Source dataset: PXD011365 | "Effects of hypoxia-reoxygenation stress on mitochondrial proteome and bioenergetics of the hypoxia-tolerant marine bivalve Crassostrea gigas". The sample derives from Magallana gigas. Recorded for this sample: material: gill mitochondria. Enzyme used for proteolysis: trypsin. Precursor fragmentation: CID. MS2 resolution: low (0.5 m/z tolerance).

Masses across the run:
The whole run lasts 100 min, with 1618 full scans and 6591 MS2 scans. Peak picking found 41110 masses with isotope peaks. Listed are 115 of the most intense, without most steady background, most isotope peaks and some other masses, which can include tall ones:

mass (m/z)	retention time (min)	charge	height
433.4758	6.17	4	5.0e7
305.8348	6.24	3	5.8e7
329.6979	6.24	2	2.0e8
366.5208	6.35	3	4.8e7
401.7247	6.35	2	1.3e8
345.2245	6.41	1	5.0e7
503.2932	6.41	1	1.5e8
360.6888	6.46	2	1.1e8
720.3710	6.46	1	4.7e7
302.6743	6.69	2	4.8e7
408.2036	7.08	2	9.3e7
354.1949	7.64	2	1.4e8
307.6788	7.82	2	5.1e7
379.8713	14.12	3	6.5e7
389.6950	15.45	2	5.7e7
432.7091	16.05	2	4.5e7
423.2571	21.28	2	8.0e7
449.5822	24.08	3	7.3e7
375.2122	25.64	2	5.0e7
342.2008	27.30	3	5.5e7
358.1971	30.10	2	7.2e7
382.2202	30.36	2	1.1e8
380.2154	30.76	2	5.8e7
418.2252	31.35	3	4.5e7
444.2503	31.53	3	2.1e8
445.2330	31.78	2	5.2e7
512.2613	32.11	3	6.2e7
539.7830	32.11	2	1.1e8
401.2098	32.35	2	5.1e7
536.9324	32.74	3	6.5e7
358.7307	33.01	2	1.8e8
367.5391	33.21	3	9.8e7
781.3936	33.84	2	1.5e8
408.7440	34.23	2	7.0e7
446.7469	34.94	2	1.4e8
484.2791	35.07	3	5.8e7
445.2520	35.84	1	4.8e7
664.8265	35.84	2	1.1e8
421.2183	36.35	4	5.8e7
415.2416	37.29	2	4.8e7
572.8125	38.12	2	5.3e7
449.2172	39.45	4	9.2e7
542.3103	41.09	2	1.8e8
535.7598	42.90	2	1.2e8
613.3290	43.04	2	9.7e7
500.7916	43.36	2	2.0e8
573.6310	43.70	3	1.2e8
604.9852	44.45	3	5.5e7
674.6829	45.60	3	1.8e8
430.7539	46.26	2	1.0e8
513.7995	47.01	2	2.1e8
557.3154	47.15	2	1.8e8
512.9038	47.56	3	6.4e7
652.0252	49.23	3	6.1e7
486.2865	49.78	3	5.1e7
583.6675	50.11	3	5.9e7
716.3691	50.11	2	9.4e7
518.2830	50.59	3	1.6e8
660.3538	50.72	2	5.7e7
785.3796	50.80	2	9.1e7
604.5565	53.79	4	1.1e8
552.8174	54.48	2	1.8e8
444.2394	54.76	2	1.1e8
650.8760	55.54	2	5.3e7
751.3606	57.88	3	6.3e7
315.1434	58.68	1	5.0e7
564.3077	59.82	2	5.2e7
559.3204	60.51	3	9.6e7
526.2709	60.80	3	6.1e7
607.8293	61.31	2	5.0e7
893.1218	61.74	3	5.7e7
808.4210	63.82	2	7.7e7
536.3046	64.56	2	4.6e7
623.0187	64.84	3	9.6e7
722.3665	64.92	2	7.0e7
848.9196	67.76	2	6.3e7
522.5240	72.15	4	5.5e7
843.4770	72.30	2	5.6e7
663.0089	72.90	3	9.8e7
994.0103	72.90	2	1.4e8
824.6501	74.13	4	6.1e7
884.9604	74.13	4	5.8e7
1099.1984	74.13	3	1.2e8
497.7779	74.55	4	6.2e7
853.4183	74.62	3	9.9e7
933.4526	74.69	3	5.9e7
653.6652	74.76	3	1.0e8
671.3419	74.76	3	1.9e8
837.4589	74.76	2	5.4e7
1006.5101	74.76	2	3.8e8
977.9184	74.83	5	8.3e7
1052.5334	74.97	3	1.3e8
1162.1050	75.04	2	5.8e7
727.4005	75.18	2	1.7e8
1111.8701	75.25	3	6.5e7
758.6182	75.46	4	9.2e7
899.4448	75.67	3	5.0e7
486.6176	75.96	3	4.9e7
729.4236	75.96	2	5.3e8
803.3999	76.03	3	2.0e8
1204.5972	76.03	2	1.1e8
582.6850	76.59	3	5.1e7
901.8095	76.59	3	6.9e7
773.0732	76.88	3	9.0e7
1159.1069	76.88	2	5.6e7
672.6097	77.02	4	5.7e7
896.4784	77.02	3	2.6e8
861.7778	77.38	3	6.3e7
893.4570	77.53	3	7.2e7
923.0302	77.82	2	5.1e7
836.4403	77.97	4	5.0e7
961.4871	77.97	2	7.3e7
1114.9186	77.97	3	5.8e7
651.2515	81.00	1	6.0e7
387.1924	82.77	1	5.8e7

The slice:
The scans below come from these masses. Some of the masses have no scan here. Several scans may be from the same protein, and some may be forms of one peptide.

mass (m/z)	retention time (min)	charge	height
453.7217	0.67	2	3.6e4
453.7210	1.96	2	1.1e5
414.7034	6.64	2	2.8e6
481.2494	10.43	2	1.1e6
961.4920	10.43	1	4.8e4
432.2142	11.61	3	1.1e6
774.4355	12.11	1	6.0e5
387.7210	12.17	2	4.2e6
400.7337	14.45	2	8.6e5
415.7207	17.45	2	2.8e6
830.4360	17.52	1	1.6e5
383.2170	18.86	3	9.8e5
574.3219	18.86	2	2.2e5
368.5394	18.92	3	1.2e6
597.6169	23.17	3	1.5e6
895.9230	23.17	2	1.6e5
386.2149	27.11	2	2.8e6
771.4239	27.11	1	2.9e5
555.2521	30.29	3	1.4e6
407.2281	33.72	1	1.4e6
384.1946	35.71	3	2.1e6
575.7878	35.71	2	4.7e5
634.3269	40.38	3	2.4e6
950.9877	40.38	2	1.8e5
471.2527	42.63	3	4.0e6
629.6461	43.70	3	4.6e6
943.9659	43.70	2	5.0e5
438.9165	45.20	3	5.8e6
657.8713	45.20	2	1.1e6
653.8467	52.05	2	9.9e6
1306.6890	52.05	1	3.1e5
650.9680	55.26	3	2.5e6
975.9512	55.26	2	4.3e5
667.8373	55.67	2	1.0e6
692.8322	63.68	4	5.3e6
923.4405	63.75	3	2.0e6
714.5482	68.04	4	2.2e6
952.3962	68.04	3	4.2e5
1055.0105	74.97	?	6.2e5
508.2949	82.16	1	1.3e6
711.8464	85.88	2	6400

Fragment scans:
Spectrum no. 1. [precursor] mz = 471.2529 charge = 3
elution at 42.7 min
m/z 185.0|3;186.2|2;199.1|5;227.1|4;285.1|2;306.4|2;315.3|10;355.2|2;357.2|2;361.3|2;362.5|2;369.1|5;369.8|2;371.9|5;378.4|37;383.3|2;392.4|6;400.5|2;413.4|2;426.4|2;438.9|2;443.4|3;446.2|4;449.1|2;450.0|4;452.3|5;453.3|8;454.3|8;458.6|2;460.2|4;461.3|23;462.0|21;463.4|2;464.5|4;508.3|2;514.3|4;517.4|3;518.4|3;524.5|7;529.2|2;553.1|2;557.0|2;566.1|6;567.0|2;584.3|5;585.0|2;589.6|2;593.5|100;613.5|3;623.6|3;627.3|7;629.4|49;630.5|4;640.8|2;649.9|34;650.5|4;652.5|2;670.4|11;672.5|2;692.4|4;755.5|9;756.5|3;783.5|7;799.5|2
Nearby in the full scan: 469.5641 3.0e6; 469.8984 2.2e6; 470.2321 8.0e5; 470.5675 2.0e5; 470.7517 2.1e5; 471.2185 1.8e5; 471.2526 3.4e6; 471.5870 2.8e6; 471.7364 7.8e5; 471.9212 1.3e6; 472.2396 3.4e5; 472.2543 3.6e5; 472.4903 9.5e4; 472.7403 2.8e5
Candidate: no reliable match

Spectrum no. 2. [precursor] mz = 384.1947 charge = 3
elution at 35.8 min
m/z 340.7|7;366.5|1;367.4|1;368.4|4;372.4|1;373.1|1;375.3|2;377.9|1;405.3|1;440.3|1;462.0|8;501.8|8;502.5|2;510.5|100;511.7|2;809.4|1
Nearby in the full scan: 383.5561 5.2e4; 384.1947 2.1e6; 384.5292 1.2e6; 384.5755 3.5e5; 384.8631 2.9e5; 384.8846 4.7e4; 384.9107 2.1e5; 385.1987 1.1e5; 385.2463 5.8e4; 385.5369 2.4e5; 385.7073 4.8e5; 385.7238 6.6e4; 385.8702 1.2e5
Candidate: MPLFNHYTK
Probability correct: 99%
Competing matches: none
From: Cytosol aminopeptidase (A0A8W8IZ94, Magallana gigas)
Assigned peaks: 510.5 -> y8^2, 462.0 -> y7^2, 340.7 -> y8^3, 809.4 -> y6

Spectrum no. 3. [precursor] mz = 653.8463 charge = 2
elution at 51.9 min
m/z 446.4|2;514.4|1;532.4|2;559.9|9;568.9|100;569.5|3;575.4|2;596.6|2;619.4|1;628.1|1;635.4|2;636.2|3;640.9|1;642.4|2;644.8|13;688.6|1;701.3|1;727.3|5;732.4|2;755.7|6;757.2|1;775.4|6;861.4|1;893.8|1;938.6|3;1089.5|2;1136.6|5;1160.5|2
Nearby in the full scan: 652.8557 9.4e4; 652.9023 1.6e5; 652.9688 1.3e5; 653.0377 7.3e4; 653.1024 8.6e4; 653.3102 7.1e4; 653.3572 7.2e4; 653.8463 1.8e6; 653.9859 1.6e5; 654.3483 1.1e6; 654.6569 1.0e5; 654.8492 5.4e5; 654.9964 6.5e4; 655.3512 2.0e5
Candidate: GLPTYSLEEVAK
Probability correct: 99%
Competing matches: none
From: Sulfite oxidase (A0A8W8LD52, Magallana gigas)
Assigned peaks: 568.9 -> y10^2, 644.8 -> precursor-H2O^2, 559.9 -> y10-H2O^2, 775.4 -> y7, 1136.6 -> y10, 938.6 -> y8, 1160.5 -> b11, 532.4 -> b5, 575.4 -> y5, 732.4 -> b7

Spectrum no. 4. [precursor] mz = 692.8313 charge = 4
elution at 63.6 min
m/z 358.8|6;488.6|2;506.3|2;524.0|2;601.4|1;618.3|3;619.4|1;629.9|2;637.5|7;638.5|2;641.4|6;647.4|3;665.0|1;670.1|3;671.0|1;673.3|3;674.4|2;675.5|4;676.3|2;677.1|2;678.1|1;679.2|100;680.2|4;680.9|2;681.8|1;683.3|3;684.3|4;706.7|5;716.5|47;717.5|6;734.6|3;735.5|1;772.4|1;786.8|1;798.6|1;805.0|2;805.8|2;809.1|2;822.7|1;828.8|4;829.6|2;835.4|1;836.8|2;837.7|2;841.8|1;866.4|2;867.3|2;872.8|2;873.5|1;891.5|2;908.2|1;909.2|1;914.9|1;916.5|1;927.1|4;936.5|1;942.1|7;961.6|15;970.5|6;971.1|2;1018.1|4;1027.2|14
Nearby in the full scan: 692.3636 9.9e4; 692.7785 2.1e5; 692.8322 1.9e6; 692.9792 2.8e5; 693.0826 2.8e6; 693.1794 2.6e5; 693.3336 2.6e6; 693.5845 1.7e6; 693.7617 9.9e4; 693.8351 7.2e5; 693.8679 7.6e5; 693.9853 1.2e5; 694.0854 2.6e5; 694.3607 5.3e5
Candidate: HIIFDGADADPTGHNYGASIPIEMAR
Probability correct: 90%
Competing matches: none
From: Sulfite oxidase (A0A8W8LD52, Magallana gigas)
Assigned peaks: 679.2 -> b20-H2O^3, 716.5 -> y6, 961.6 -> b19-H2O^2, 1027.2 -> b20^2, 717.5 -> y6 13C, 358.8 -> y6^2, 927.1 -> b18^2, 683.3 -> b6

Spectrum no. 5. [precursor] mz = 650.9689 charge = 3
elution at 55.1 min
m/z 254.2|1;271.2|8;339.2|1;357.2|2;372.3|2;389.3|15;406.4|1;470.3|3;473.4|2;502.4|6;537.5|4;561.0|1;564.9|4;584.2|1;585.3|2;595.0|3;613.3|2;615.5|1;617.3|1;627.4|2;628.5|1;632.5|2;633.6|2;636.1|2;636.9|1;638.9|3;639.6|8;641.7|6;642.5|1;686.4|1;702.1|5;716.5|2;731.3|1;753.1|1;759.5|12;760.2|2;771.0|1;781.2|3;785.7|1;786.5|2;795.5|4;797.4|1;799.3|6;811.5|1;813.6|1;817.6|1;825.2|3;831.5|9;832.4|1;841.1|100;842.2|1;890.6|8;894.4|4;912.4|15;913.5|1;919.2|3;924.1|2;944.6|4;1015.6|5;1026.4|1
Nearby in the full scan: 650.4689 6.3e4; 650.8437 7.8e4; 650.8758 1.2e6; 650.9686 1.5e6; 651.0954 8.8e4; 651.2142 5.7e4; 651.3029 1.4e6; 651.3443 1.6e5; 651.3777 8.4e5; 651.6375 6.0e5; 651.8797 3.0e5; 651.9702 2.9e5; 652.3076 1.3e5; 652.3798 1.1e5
Candidate: NGVYDITDYVSNHPGGSR
Probability correct: 99%
Competing matches: none
From: Sulfite oxidase (A0A8W8LD52, Magallana gigas)
Assigned peaks: 841.1 -> y15^2, 759.5 -> y14^2, 890.6 -> y16^2, 271.2 -> b3, 702.1 -> y13^2, 537.5 -> y10^2, 919.2 -> y17^2, 595.0 -> y11^2

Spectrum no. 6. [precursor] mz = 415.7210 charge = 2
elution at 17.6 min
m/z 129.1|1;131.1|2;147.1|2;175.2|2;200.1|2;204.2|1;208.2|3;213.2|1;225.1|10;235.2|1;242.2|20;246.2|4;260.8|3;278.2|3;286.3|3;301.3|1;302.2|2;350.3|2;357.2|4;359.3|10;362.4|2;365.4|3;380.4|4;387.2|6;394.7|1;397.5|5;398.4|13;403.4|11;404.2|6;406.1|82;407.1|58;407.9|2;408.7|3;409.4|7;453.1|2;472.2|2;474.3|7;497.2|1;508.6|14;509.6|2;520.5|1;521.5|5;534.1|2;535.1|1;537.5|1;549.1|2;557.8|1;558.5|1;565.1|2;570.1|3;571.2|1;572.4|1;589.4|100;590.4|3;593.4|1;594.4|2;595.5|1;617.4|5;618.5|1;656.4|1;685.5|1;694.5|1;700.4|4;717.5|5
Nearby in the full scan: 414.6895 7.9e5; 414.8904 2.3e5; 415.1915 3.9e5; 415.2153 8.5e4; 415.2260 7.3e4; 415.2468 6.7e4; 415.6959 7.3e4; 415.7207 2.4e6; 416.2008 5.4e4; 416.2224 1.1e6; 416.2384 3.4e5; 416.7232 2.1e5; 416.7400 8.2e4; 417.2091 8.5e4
Candidate: LQDDIAR
Probability correct: 90%
Competing matches: none
Assigned peaks: 589.4 -> y5, 242.2 -> b2, 225.1 -> b2-NH3, 359.3 -> y3, 474.3 -> y4, 717.5 -> y6, 700.4 -> y6-NH3, 357.2 -> b3, 246.2 -> y2, 590.4 -> y5 13C, 472.2 -> b4

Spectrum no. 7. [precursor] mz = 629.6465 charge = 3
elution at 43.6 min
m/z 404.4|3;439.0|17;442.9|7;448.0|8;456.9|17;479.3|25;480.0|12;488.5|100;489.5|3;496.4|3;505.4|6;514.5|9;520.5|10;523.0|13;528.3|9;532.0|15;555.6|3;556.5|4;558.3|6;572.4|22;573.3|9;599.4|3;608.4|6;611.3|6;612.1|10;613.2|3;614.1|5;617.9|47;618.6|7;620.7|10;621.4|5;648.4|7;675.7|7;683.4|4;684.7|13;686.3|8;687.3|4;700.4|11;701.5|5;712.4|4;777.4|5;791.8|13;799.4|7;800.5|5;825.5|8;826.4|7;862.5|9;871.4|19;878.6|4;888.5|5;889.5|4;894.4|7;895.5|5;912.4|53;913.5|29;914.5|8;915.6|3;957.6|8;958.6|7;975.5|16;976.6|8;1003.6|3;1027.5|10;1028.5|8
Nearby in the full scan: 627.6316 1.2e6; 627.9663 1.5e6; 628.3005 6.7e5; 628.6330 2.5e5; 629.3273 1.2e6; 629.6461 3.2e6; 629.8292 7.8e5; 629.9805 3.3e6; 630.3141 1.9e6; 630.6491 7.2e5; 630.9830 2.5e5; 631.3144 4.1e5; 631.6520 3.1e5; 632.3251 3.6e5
Candidate: TWHSAELSPTEQPLYK
Probability correct: 99%
Competing matches: none
From: Sulfite oxidase (A0A8W8LD52, Magallana gigas)
Assigned peaks: 488.5 -> y8^2, 912.4 -> b8, 913.5 -> b8 13C, 479.3 -> y8-H2O^2, 871.4 -> b15^2, 456.9 -> b8^2, 975.5 -> y8, 532.0 -> y9^2, 523.0 -> y9-H2O^2, 684.7 -> b12^2, 620.7 -> b11^2, 520.5 -> y4, 825.5 -> b7, 448.0 -> b8-H2O^2, 976.6 -> y8 13C, 648.4 -> y5, 505.4 -> b9^2, 777.4 -> y6, 878.6 -> y7, 712.4 -> b6

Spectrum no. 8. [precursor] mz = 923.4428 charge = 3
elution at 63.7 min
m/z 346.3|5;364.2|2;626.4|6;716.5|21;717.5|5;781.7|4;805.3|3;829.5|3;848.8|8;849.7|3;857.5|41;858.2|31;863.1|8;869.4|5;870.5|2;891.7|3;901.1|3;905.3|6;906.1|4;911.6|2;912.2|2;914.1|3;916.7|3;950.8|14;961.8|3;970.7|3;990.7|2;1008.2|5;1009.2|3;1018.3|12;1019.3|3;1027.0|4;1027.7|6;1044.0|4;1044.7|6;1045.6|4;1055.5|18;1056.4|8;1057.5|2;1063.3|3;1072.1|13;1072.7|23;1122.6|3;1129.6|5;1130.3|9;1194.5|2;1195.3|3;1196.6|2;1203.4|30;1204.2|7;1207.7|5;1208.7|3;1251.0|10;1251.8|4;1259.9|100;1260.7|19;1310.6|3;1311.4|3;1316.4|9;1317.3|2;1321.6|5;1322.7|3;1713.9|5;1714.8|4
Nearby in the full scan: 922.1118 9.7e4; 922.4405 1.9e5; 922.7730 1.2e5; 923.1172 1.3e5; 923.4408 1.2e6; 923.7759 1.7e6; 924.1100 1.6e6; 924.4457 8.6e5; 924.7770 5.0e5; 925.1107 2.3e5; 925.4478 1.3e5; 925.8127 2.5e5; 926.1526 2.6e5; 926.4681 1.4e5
Candidate: HIIFDGADADPTGHNYGASIPIEMAR
Probability correct: 99%
Competing matches: none
From: Sulfite oxidase (A0A8W8LD52, Magallana gigas)
Assigned peaks: 1259.9 -> y24^2, 857.5 -> y16^2, 1203.4 -> y23^2, 716.5 -> y6, 1055.5 -> b10, 950.8 -> y18^2, 1072.1 -> y21^2, 1018.3 -> b20-H2O^2, 1251.0 -> y24-NH3^2 or y24-H2O^2, 1316.4 -> y25^2, 1056.4 -> b10 13C, 863.1 -> b16^2, 1044.7 -> y10, 626.4 -> b5, 717.5 -> y6 13C, 1207.7 -> y11, 1008.2 -> y19^2, 346.3 -> b3-H2O, 1129.6 -> y22^2, 1713.9 -> y16, 869.4 -> b8, 1321.6 -> y12, 1027.0 -> b20^2, 1045.6 -> y10 13C, 1714.8 -> y16 13C, 1322.7 -> y12 13C, 916.7 -> y8, 1310.6 -> b13, 1208.7 -> y11 13C, 829.5 -> y7, 1311.4 -> b13 13C, 870.5 -> b8 13C, 364.2 -> b3, 1196.6 -> b23^2

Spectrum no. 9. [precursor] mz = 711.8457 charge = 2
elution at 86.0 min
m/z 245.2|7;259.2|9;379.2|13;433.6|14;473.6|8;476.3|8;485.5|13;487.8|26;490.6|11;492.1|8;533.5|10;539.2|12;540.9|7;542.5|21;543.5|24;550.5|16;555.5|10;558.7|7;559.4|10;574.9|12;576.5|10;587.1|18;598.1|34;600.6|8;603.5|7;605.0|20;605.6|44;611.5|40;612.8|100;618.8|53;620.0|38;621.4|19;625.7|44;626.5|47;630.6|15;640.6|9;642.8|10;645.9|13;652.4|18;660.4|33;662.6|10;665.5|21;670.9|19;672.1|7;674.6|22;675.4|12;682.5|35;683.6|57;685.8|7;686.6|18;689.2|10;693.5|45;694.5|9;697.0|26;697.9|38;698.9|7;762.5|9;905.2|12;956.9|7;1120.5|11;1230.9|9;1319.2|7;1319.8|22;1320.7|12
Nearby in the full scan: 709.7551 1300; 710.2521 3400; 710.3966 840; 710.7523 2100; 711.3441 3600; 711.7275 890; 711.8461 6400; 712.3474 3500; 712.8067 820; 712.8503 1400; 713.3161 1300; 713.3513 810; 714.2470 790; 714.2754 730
Candidate: no peptide assigned

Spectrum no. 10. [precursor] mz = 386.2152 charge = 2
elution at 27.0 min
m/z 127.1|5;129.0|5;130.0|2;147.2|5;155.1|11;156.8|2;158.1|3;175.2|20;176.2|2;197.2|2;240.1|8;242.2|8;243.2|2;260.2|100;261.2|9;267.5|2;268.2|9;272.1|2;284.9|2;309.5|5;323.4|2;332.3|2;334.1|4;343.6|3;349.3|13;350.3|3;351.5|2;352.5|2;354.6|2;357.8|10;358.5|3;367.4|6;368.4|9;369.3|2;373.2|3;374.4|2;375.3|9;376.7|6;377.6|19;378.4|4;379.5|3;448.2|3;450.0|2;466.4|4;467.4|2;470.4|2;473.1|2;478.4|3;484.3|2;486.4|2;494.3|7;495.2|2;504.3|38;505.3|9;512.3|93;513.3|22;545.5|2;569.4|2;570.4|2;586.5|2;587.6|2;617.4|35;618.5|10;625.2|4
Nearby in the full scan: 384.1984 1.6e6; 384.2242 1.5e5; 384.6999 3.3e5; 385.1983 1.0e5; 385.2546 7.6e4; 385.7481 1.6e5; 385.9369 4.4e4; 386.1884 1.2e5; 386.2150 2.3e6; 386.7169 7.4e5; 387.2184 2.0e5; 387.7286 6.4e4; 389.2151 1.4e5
Candidate: GPIEDIK
Probability correct: 95%
Competing matches: none
From: Galectin (lgals4, Q86G98, Magallana gigas)
Assigned peaks: 260.2 -> y2, 512.3 -> b5, 504.3 -> y4, 617.4 -> y5, 513.3 -> b5 13C, 377.6 -> precursor-H2O^2, 155.1 -> b2, 618.5 -> y5 13C, 357.8 -> y6^2, 505.3 -> y4 13C, 375.3 -> y3, 268.2 -> b3, 242.2 -> y2-H2O, 494.3 -> b5-H2O, 127.1 -> a2, 147.2 -> y1, 484.3 -> a5, 495.2 -> b5-H2O 13C

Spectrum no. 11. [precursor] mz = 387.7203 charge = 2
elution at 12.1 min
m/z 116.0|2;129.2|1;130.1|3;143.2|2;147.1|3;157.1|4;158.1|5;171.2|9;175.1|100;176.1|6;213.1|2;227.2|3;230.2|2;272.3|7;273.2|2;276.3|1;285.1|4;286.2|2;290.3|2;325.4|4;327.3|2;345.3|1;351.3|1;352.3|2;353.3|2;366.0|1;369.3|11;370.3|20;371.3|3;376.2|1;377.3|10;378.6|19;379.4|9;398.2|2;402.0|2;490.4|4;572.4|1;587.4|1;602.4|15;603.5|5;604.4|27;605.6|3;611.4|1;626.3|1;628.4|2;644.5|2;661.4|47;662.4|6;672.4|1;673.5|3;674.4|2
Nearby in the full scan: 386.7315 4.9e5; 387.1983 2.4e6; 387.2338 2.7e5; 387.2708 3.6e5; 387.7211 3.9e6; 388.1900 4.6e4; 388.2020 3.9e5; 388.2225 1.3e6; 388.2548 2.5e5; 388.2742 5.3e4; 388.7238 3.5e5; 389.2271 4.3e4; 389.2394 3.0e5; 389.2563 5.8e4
Candidate: IGNITEK
Probability correct: 98%
Competing matches: none
From: Sulfite oxidase (A0A8W8LD52, Magallana gigas)
Assigned peaks: 661.4 -> y6, 604.4 -> y5, 370.3 -> a4, 378.6 -> precursor-H2O^2, 377.3 -> y3, 171.2 -> b2, 662.4 -> y6 13C, 490.4 -> y4, 285.1 -> b3, 147.1 -> y1, 130.1 -> y1-NH3, 605.6 -> y5 13C, 143.2 -> a2

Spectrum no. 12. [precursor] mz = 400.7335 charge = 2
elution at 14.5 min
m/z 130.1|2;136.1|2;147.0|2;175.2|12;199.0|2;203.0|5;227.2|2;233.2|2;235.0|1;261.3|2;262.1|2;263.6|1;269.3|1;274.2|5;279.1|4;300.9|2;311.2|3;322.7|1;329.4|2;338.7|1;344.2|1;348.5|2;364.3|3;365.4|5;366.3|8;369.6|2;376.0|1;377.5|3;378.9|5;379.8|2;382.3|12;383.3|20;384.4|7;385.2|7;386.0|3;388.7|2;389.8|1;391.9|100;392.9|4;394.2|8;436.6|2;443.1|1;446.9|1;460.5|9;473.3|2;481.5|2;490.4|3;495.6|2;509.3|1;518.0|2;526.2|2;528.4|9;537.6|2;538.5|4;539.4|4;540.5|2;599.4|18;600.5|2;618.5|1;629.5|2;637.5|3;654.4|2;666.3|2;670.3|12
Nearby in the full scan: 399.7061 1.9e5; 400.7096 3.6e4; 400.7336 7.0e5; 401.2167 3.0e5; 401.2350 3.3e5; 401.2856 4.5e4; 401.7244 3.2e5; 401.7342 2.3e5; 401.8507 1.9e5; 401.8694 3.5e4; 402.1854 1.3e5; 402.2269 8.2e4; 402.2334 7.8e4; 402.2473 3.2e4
Candidate: no peptide assigned

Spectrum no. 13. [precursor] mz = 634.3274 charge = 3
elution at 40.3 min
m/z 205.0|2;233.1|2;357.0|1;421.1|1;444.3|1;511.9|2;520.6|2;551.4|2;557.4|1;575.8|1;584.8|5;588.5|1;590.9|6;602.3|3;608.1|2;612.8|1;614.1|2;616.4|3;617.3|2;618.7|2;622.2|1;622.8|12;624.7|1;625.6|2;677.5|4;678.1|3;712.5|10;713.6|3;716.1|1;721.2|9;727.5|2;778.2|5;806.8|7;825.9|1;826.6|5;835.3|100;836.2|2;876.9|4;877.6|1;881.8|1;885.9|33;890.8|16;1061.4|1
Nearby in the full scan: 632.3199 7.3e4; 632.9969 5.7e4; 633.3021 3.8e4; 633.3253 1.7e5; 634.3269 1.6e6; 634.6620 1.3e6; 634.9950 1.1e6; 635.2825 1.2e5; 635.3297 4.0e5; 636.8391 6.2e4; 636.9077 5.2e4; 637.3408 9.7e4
Candidate: MTGGNSWQQAKPVEIVR
Probability correct: 99%
Competing matches: none
From: Uncharacterized protein yfeX (CGI_10018053, K1RBF6, Magallana gigas)
Assigned peaks: 835.3 -> y15^2, 885.9 -> y16^2, 712.5 -> y6, 721.2 -> y12^2, 806.8 -> y14^2, 590.9 -> y16^3, 778.2 -> y13^2, 677.5 -> y11^2, 713.6 -> y6 13C, 233.1 -> b2

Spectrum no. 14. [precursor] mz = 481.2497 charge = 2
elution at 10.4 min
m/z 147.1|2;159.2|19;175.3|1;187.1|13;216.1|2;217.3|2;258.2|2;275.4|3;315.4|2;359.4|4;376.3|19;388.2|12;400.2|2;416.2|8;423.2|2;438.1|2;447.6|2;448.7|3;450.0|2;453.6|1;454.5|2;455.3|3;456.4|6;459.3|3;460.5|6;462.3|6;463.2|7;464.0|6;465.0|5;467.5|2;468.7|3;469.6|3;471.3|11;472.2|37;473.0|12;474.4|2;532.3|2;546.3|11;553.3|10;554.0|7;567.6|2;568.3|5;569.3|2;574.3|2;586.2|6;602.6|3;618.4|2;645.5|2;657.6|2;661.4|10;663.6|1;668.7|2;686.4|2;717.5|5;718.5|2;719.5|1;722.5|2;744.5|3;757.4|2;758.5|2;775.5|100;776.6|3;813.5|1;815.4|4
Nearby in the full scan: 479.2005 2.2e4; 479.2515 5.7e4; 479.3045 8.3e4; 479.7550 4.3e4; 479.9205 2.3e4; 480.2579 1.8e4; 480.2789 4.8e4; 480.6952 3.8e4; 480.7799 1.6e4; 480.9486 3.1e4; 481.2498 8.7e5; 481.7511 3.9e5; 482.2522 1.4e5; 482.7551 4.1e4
Candidate: SVNDGITQK
Probability correct: 99%
Competing matches: none
From: Uncharacterized protein (CGI_10018075, K1QIQ6, Magallana gigas)
Assigned peaks: 775.5 -> y7, 472.2 -> precursor-H2O^2, 376.3 -> y3, 159.2 -> a2, 187.1 -> b2, 388.2 -> y7^2 or a4, 471.3 -> y4-H2O, 546.3 -> y5, 661.4 -> y6, 416.2 -> b4, 586.2 -> b6, 568.3 -> b6-H2O, 815.4 -> b8, 455.3 -> b5-H2O, 776.6 -> y7 13C, 258.2 -> y2-NH3

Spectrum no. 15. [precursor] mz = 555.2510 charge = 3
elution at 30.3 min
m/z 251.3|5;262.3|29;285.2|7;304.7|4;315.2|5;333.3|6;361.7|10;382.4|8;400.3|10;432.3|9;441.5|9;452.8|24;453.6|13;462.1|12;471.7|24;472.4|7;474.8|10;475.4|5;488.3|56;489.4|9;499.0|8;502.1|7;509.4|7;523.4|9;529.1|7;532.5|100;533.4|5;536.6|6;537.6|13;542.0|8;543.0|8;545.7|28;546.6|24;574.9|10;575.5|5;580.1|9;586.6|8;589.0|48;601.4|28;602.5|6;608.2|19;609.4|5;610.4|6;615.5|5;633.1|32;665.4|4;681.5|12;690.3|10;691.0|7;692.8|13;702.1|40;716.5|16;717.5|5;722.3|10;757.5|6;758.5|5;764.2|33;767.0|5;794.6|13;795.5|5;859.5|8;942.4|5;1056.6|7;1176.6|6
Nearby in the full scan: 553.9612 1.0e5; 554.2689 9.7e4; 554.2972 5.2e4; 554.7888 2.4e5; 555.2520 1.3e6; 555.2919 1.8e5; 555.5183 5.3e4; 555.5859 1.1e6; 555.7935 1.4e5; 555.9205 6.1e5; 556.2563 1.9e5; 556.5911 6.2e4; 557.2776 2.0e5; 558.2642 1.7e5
Candidate: HFDAHGGPEDIPESR
Probability correct: 99%
Competing matches: none
From: Putative beta-D-xylosidase 5 (CGI_10017858, K1QYF0, Magallana gigas)
Assigned peaks: 532.5 -> b10^2, 488.3 -> y4, 589.0 -> b11^2, 702.1 -> b13^2, 764.2 -> y14^2, 633.1 -> y12^2, 262.3 -> y2, 601.4 -> y5, 471.7 -> y8^2, 608.2 -> b5, 716.5 -> y6, 681.5 -> y13-H2O^2, 400.3 -> b3, 361.7 -> b7^2, 722.3 -> b7, 474.8 -> b9^2, 690.3 -> y13^2, 580.1 -> b11-H2O^2, 523.4 -> b10-H2O^2, 489.4 -> y4 13C, 1056.6 -> y10, 285.2 -> b2, 529.1 -> y10^2, 333.3 -> b6^2, 1176.6 -> b11, 602.5 -> y5 13C, 609.4 -> b5 13C, 942.4 -> y8, 717.5 -> y6 13C, 304.7 -> b5^2, 665.4 -> b6

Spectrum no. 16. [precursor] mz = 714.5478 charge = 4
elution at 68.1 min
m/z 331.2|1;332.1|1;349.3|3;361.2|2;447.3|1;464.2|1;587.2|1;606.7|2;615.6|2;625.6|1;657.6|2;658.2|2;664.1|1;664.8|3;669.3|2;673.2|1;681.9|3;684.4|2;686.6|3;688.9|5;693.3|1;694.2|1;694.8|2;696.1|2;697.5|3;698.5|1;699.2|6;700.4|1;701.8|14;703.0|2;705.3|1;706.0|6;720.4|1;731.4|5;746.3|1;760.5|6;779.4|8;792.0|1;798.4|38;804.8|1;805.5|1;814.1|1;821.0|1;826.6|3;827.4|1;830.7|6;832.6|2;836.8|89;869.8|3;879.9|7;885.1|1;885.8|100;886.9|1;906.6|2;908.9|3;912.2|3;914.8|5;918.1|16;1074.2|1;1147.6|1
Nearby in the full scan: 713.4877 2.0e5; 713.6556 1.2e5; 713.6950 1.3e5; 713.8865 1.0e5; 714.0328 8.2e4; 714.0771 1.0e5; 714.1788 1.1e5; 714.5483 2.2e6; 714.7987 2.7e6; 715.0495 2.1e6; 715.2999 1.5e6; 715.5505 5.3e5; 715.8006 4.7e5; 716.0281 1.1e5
Candidate: NSFDGGSWMDEERDQPHFPFDEGR
Probability correct: 99%
Competing matches: none
From: Galectin domain-containing protein (A0A8W8I6M7, Magallana gigas)
Assigned peaks: 885.8 -> y22^3, 836.8 -> y21^3, 798.4 -> y20^3, 779.4 -> y19^3, 349.3 -> b3, 615.6 -> y10^2

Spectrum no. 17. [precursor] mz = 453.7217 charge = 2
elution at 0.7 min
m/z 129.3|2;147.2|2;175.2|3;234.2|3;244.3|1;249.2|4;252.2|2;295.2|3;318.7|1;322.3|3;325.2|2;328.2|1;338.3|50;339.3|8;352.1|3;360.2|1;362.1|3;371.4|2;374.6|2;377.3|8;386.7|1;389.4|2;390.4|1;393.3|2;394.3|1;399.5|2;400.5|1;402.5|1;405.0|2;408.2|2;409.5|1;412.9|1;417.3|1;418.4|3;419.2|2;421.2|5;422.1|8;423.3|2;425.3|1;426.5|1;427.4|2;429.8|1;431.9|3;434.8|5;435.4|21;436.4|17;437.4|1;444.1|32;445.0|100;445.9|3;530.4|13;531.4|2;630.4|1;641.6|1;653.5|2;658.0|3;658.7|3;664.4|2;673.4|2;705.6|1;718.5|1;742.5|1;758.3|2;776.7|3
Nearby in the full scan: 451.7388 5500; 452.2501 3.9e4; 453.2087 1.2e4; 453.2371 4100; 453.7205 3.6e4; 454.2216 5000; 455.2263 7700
Candidate: M(+15.99)TQPAQSK
Probability correct: 98%
Competing matches: none
From: Odr-4-like protein (CGI_10017573, K1PTL4, Magallana gigas)
Assigned peaks: 445.0 -> precursor-H2O^2, 530.4 -> y5, 377.3 -> b3, 249.2 -> b2, 362.1 -> y3, 234.2 -> y2, 673.4 -> b6, 531.4 -> y5 13C

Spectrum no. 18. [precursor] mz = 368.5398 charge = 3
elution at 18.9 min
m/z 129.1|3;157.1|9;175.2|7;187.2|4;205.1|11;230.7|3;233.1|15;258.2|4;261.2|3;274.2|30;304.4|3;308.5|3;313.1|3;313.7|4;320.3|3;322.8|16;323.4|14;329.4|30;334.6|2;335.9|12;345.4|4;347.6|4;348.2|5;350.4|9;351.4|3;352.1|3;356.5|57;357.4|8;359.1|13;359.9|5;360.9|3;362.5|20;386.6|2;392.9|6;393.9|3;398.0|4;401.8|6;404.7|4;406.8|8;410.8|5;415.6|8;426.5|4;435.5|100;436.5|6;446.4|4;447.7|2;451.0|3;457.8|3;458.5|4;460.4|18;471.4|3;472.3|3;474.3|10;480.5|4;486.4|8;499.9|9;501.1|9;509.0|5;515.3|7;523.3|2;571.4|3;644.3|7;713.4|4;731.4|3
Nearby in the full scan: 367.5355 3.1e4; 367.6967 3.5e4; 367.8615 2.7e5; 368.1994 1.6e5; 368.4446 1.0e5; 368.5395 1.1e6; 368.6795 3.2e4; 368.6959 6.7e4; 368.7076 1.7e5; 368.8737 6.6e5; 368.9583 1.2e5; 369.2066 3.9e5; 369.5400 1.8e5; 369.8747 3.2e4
Candidate: SGKLEESVVR
Probability correct: 99%
Competing matches: none
From: Putative beta-D-xylosidase 5 (CGI_10017858, K1QYF0, Magallana gigas)
Assigned peaks: 274.2 -> y2, 460.4 -> y4, 322.8 -> b6^2, 499.9 -> y9-H2O^2, 157.1 -> y1-H2O, 406.8 -> b8-H2O^2, 515.3 -> b5, 644.3 -> b6, 175.2 -> y1, 480.5 -> y8^2, 713.4 -> b7-H2O, 731.4 -> b7

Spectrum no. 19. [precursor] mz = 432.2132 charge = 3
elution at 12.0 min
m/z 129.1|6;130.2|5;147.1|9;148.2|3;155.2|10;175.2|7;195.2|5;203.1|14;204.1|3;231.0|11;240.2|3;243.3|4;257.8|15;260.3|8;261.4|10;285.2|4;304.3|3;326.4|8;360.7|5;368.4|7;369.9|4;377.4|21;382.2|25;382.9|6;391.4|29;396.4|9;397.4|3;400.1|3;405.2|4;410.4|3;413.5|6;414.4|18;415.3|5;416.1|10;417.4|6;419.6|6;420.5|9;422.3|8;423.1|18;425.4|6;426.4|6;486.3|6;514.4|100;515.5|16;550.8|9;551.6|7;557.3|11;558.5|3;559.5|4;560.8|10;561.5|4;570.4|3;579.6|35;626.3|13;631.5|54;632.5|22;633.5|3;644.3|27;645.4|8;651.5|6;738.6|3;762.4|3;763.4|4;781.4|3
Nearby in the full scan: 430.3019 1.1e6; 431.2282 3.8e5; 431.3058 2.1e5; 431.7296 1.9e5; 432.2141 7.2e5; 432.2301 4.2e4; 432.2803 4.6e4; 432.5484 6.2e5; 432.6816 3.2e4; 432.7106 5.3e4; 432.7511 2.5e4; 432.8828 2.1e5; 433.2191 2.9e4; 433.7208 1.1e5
Candidate: HGGYAASHPLER
Probability correct: 99%
Competing matches: none
From: Acyl-CoA dehydrogenase family member 9, mitochondrial (A0A8W8LL99, Magallana gigas)
Assigned peaks: 514.4 -> y4, 579.6 -> y11^2, 391.4 -> b8^2, 644.3 -> b7, 382.2 -> b8-H2O^2, 515.5 -> y4 13C, 257.8 -> y4^2, 626.3 -> b7-H2O, 557.3 -> b6, 261.4 -> b8^3, 560.8 -> b11^2, 550.8 -> y10^2, 396.4 -> y7-H2O^2, 645.4 -> b7 13C, 175.2 -> y1, 651.5 -> y5, 417.4 -> y3, 486.3 -> b5, 195.2 -> b2, 369.9 -> y6^2, 738.6 -> y6, 781.4 -> b8, 304.3 -> y2

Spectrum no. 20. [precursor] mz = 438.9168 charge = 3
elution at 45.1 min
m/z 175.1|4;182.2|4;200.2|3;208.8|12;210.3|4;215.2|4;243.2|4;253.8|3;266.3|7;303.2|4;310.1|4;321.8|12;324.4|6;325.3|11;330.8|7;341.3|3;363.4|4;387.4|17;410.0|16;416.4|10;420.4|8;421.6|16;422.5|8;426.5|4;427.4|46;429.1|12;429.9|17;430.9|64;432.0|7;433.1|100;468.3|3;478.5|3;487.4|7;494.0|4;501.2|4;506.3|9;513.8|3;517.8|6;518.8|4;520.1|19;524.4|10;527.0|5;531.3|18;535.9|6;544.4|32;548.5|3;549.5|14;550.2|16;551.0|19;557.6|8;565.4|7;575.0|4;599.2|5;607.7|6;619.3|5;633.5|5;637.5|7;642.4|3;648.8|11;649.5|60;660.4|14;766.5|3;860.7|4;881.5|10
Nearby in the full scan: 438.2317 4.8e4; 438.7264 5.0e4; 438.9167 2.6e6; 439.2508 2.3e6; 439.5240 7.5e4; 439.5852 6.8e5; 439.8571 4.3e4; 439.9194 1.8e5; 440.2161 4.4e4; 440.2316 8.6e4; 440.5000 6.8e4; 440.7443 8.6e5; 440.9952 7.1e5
Candidate: QVNLSLEDLKR
Probability correct: 99%
Competing matches: none
From: Sulfite oxidase (A0A8W8LD52, Magallana gigas)
Assigned peaks: 433.1 -> precursor-H2O^3, 430.9 -> y7^2, 427.4 -> a4, 544.4 -> y9^2, 531.3 -> y4, 387.4 -> y6^2, 660.4 -> y5, 208.8 -> y3^2, 321.8 -> y5-H2O^2, 325.3 -> b3-NH3 or y8^3, 524.4 -> b5-H2O, 881.5 -> b8-H2O, 416.4 -> y3, 487.4 -> y8^2, 330.8 -> y5^2, 303.2 -> y2, 175.1 -> y1, 210.3 -> b2-H2O, 860.7 -> y7, 200.2 -> a2

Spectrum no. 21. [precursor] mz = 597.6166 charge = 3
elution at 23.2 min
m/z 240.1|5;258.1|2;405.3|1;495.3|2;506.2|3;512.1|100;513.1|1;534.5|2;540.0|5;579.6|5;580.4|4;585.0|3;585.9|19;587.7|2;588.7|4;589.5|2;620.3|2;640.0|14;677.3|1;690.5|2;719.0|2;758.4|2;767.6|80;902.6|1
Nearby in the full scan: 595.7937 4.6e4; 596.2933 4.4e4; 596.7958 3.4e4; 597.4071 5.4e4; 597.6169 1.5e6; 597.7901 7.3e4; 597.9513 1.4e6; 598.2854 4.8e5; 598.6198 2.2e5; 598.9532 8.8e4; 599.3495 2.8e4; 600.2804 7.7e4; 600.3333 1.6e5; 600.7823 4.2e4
Candidate: EQPGTTVSEKEAEETR
Probability correct: 99%
Competing matches: none
From: Acyl-CoA dehydrogenase family member 9, mitochondrial (A0A8W8LL99, Magallana gigas)
Assigned peaks: 512.1 -> y14^3, 767.6 -> y14^2, 640.0 -> y11^2, 240.1 -> b2-H2O, 540.0 -> y9^2, 585.0 -> b11-H2O^2, 495.3 -> b5-H2O

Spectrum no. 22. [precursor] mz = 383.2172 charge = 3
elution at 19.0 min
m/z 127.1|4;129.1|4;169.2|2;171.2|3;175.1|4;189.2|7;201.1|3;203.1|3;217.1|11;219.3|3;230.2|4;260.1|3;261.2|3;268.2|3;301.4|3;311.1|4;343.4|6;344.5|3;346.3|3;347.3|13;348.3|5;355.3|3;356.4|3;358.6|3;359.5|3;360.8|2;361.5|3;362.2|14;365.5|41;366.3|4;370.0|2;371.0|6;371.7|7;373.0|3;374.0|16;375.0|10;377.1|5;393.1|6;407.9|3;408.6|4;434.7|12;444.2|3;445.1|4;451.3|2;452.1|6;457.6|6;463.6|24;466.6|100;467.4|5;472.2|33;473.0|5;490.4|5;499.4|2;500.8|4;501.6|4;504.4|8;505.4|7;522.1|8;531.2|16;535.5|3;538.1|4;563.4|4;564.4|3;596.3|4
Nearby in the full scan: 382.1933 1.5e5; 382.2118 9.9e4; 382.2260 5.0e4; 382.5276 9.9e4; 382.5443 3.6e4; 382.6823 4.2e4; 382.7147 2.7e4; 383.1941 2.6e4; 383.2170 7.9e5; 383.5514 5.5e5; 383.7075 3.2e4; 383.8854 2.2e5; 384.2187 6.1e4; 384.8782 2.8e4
Candidate: SEM(+15.99)VTIKPVK
Probability correct: 95%
Competing matches: none
From: Sulfite oxidase (A0A8W8LD52, Magallana gigas)
Assigned peaks: 466.6 -> y8^2, 531.2 -> y9^2, 217.1 -> b2

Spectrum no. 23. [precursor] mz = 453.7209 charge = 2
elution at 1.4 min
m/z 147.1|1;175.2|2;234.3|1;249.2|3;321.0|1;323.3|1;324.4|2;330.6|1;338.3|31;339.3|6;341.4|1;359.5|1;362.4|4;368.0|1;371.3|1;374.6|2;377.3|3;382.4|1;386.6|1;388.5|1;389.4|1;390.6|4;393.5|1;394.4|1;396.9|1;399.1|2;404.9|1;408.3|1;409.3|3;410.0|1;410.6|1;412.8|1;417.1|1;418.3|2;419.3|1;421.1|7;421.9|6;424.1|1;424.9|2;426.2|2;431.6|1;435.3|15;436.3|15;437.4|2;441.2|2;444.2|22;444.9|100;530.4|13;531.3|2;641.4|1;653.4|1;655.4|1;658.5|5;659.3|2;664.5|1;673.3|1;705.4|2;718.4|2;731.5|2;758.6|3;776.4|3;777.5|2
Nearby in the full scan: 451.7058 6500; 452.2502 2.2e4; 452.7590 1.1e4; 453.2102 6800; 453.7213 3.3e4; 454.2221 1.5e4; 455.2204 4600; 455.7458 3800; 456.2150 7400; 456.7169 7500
Same precursor as scan 17. Recurring here: scan 17's b2, b3, y3 and y5.
Candidate: M(+15.99)TQPAQSK
Probability correct: 99%
Competing matches: none
From: Odr-4-like protein (CGI_10017573, K1PTL4, Magallana gigas)
Assigned peaks: 444.9 -> precursor-H2O^2, 530.4 -> y5, 658.5 -> y6, 362.4 -> y3, 377.3 -> b3, 249.2 -> b2, 531.3 -> y5 13C, 659.3 -> y6 13C

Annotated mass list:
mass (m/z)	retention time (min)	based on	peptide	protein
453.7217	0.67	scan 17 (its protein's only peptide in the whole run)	M(+15.99)TQPAQSK	Odr-4-like protein (K1PTL4) (rests on one peptide)
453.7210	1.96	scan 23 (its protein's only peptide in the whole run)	M(+15.99)TQPAQSK	Odr-4-like protein (K1PTL4) (rests on one peptide)
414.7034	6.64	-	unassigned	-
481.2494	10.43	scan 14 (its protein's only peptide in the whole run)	SVNDGITQK	Uncharacterized protein (K1QIQ6) (rests on one peptide)
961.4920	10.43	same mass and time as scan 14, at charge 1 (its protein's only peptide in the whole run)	SVNDGITQK	Uncharacterized protein (K1QIQ6) (rests on one peptide)
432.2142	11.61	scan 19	HGGYAASHPLER	Acyl-CoA dehydrogenase family member 9, mitochondrial (A0A8W8LL99)
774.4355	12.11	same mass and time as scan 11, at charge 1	IGNITEK	Sulfite oxidase (A0A8W8LD52)
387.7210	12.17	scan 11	IGNITEK	Sulfite oxidase (A0A8W8LD52)
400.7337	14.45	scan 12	unassigned	-
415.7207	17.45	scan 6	LQDDIAR	-
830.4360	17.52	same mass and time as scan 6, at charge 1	LQDDIAR	-
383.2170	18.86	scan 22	SEM(+15.99)VTIKPVK	Sulfite oxidase (A0A8W8LD52)
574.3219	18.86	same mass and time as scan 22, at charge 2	SEM(+15.99)VTIKPVK	Sulfite oxidase (A0A8W8LD52)
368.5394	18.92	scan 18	SGKLEESVVR	Putative beta-D-xylosidase 5 (K1QYF0)
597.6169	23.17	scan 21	EQPGTTVSEKEAEETR	Acyl-CoA dehydrogenase family member 9, mitochondrial (A0A8W8LL99)
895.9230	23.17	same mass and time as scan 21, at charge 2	EQPGTTVSEKEAEETR	Acyl-CoA dehydrogenase family member 9, mitochondrial (A0A8W8LL99)
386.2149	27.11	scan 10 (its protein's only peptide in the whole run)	GPIEDIK	lgals4 (rests on one peptide)
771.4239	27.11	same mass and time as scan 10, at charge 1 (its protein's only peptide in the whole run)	GPIEDIK	lgals4 (rests on one peptide)
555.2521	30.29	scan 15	HFDAHGGPEDIPESR	Putative beta-D-xylosidase 5 (K1QYF0)
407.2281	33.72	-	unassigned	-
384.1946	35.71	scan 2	MPLFNHYTK	Cytosol aminopeptidase (A0A8W8IZ94)
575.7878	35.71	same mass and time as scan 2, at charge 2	MPLFNHYTK	Cytosol aminopeptidase (A0A8W8IZ94)
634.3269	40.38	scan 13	MTGGNSWQQAKPVEIVR	Uncharacterized protein yfeX (K1RBF6)
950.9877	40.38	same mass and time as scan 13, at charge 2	MTGGNSWQQAKPVEIVR	Uncharacterized protein yfeX (K1RBF6)
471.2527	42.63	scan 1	unassigned	-
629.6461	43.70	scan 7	TWHSAELSPTEQPLYK	Sulfite oxidase (A0A8W8LD52)
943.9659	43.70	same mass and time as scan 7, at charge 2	TWHSAELSPTEQPLYK	Sulfite oxidase (A0A8W8LD52)
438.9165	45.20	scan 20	QVNLSLEDLKR	Sulfite oxidase (A0A8W8LD52)
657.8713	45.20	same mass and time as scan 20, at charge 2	QVNLSLEDLKR	Sulfite oxidase (A0A8W8LD52)
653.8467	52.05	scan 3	GLPTYSLEEVAK	Sulfite oxidase (A0A8W8LD52)
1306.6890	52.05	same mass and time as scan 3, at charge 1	GLPTYSLEEVAK	Sulfite oxidase (A0A8W8LD52)
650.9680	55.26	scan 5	NGVYDITDYVSNHPGGSR	Sulfite oxidase (A0A8W8LD52)
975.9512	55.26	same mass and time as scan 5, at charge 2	NGVYDITDYVSNHPGGSR	Sulfite oxidase (A0A8W8LD52)
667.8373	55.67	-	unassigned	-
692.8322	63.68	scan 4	HIIFDGADADPTGHNYGASIPIEMAR	Sulfite oxidase (A0A8W8LD52)
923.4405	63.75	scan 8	HIIFDGADADPTGHNYGASIPIEMAR	Sulfite oxidase (A0A8W8LD52)
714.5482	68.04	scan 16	NSFDGGSWMDEERDQPHFPFDEGR	Galectin domain-containing protein (A0A8W8I6M7)
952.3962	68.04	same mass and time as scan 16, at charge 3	NSFDGGSWMDEERDQPHFPFDEGR	Galectin domain-containing protein (A0A8W8I6M7)
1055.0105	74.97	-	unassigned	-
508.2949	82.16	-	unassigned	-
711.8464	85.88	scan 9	unassigned	-

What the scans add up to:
- Scans 3, 4, 5, 7, 8, 11, 20 and 22: 7 peptides of Sulfite oxidase (A0A8W8LD52, Magallana gigas). These scans cover residues 112-123, 137-154, 187-193, 271-281, 300-309, 346-371 and 501-516 of its 579 residues.
- Scans 15 and 18: 2 peptides of Putative beta-D-xylosidase 5 (CGI_10017858, K1QYF0, Magallana gigas). These scans cover residues 196-210 and 328-337 of its 748 residues.
- Scans 19 and 21: 2 peptides of Acyl-CoA dehydrogenase family member 9, mitochondrial (A0A8W8LL99, Magallana gigas). These scans cover residues 44-59 and 652-663 of its 665 residues.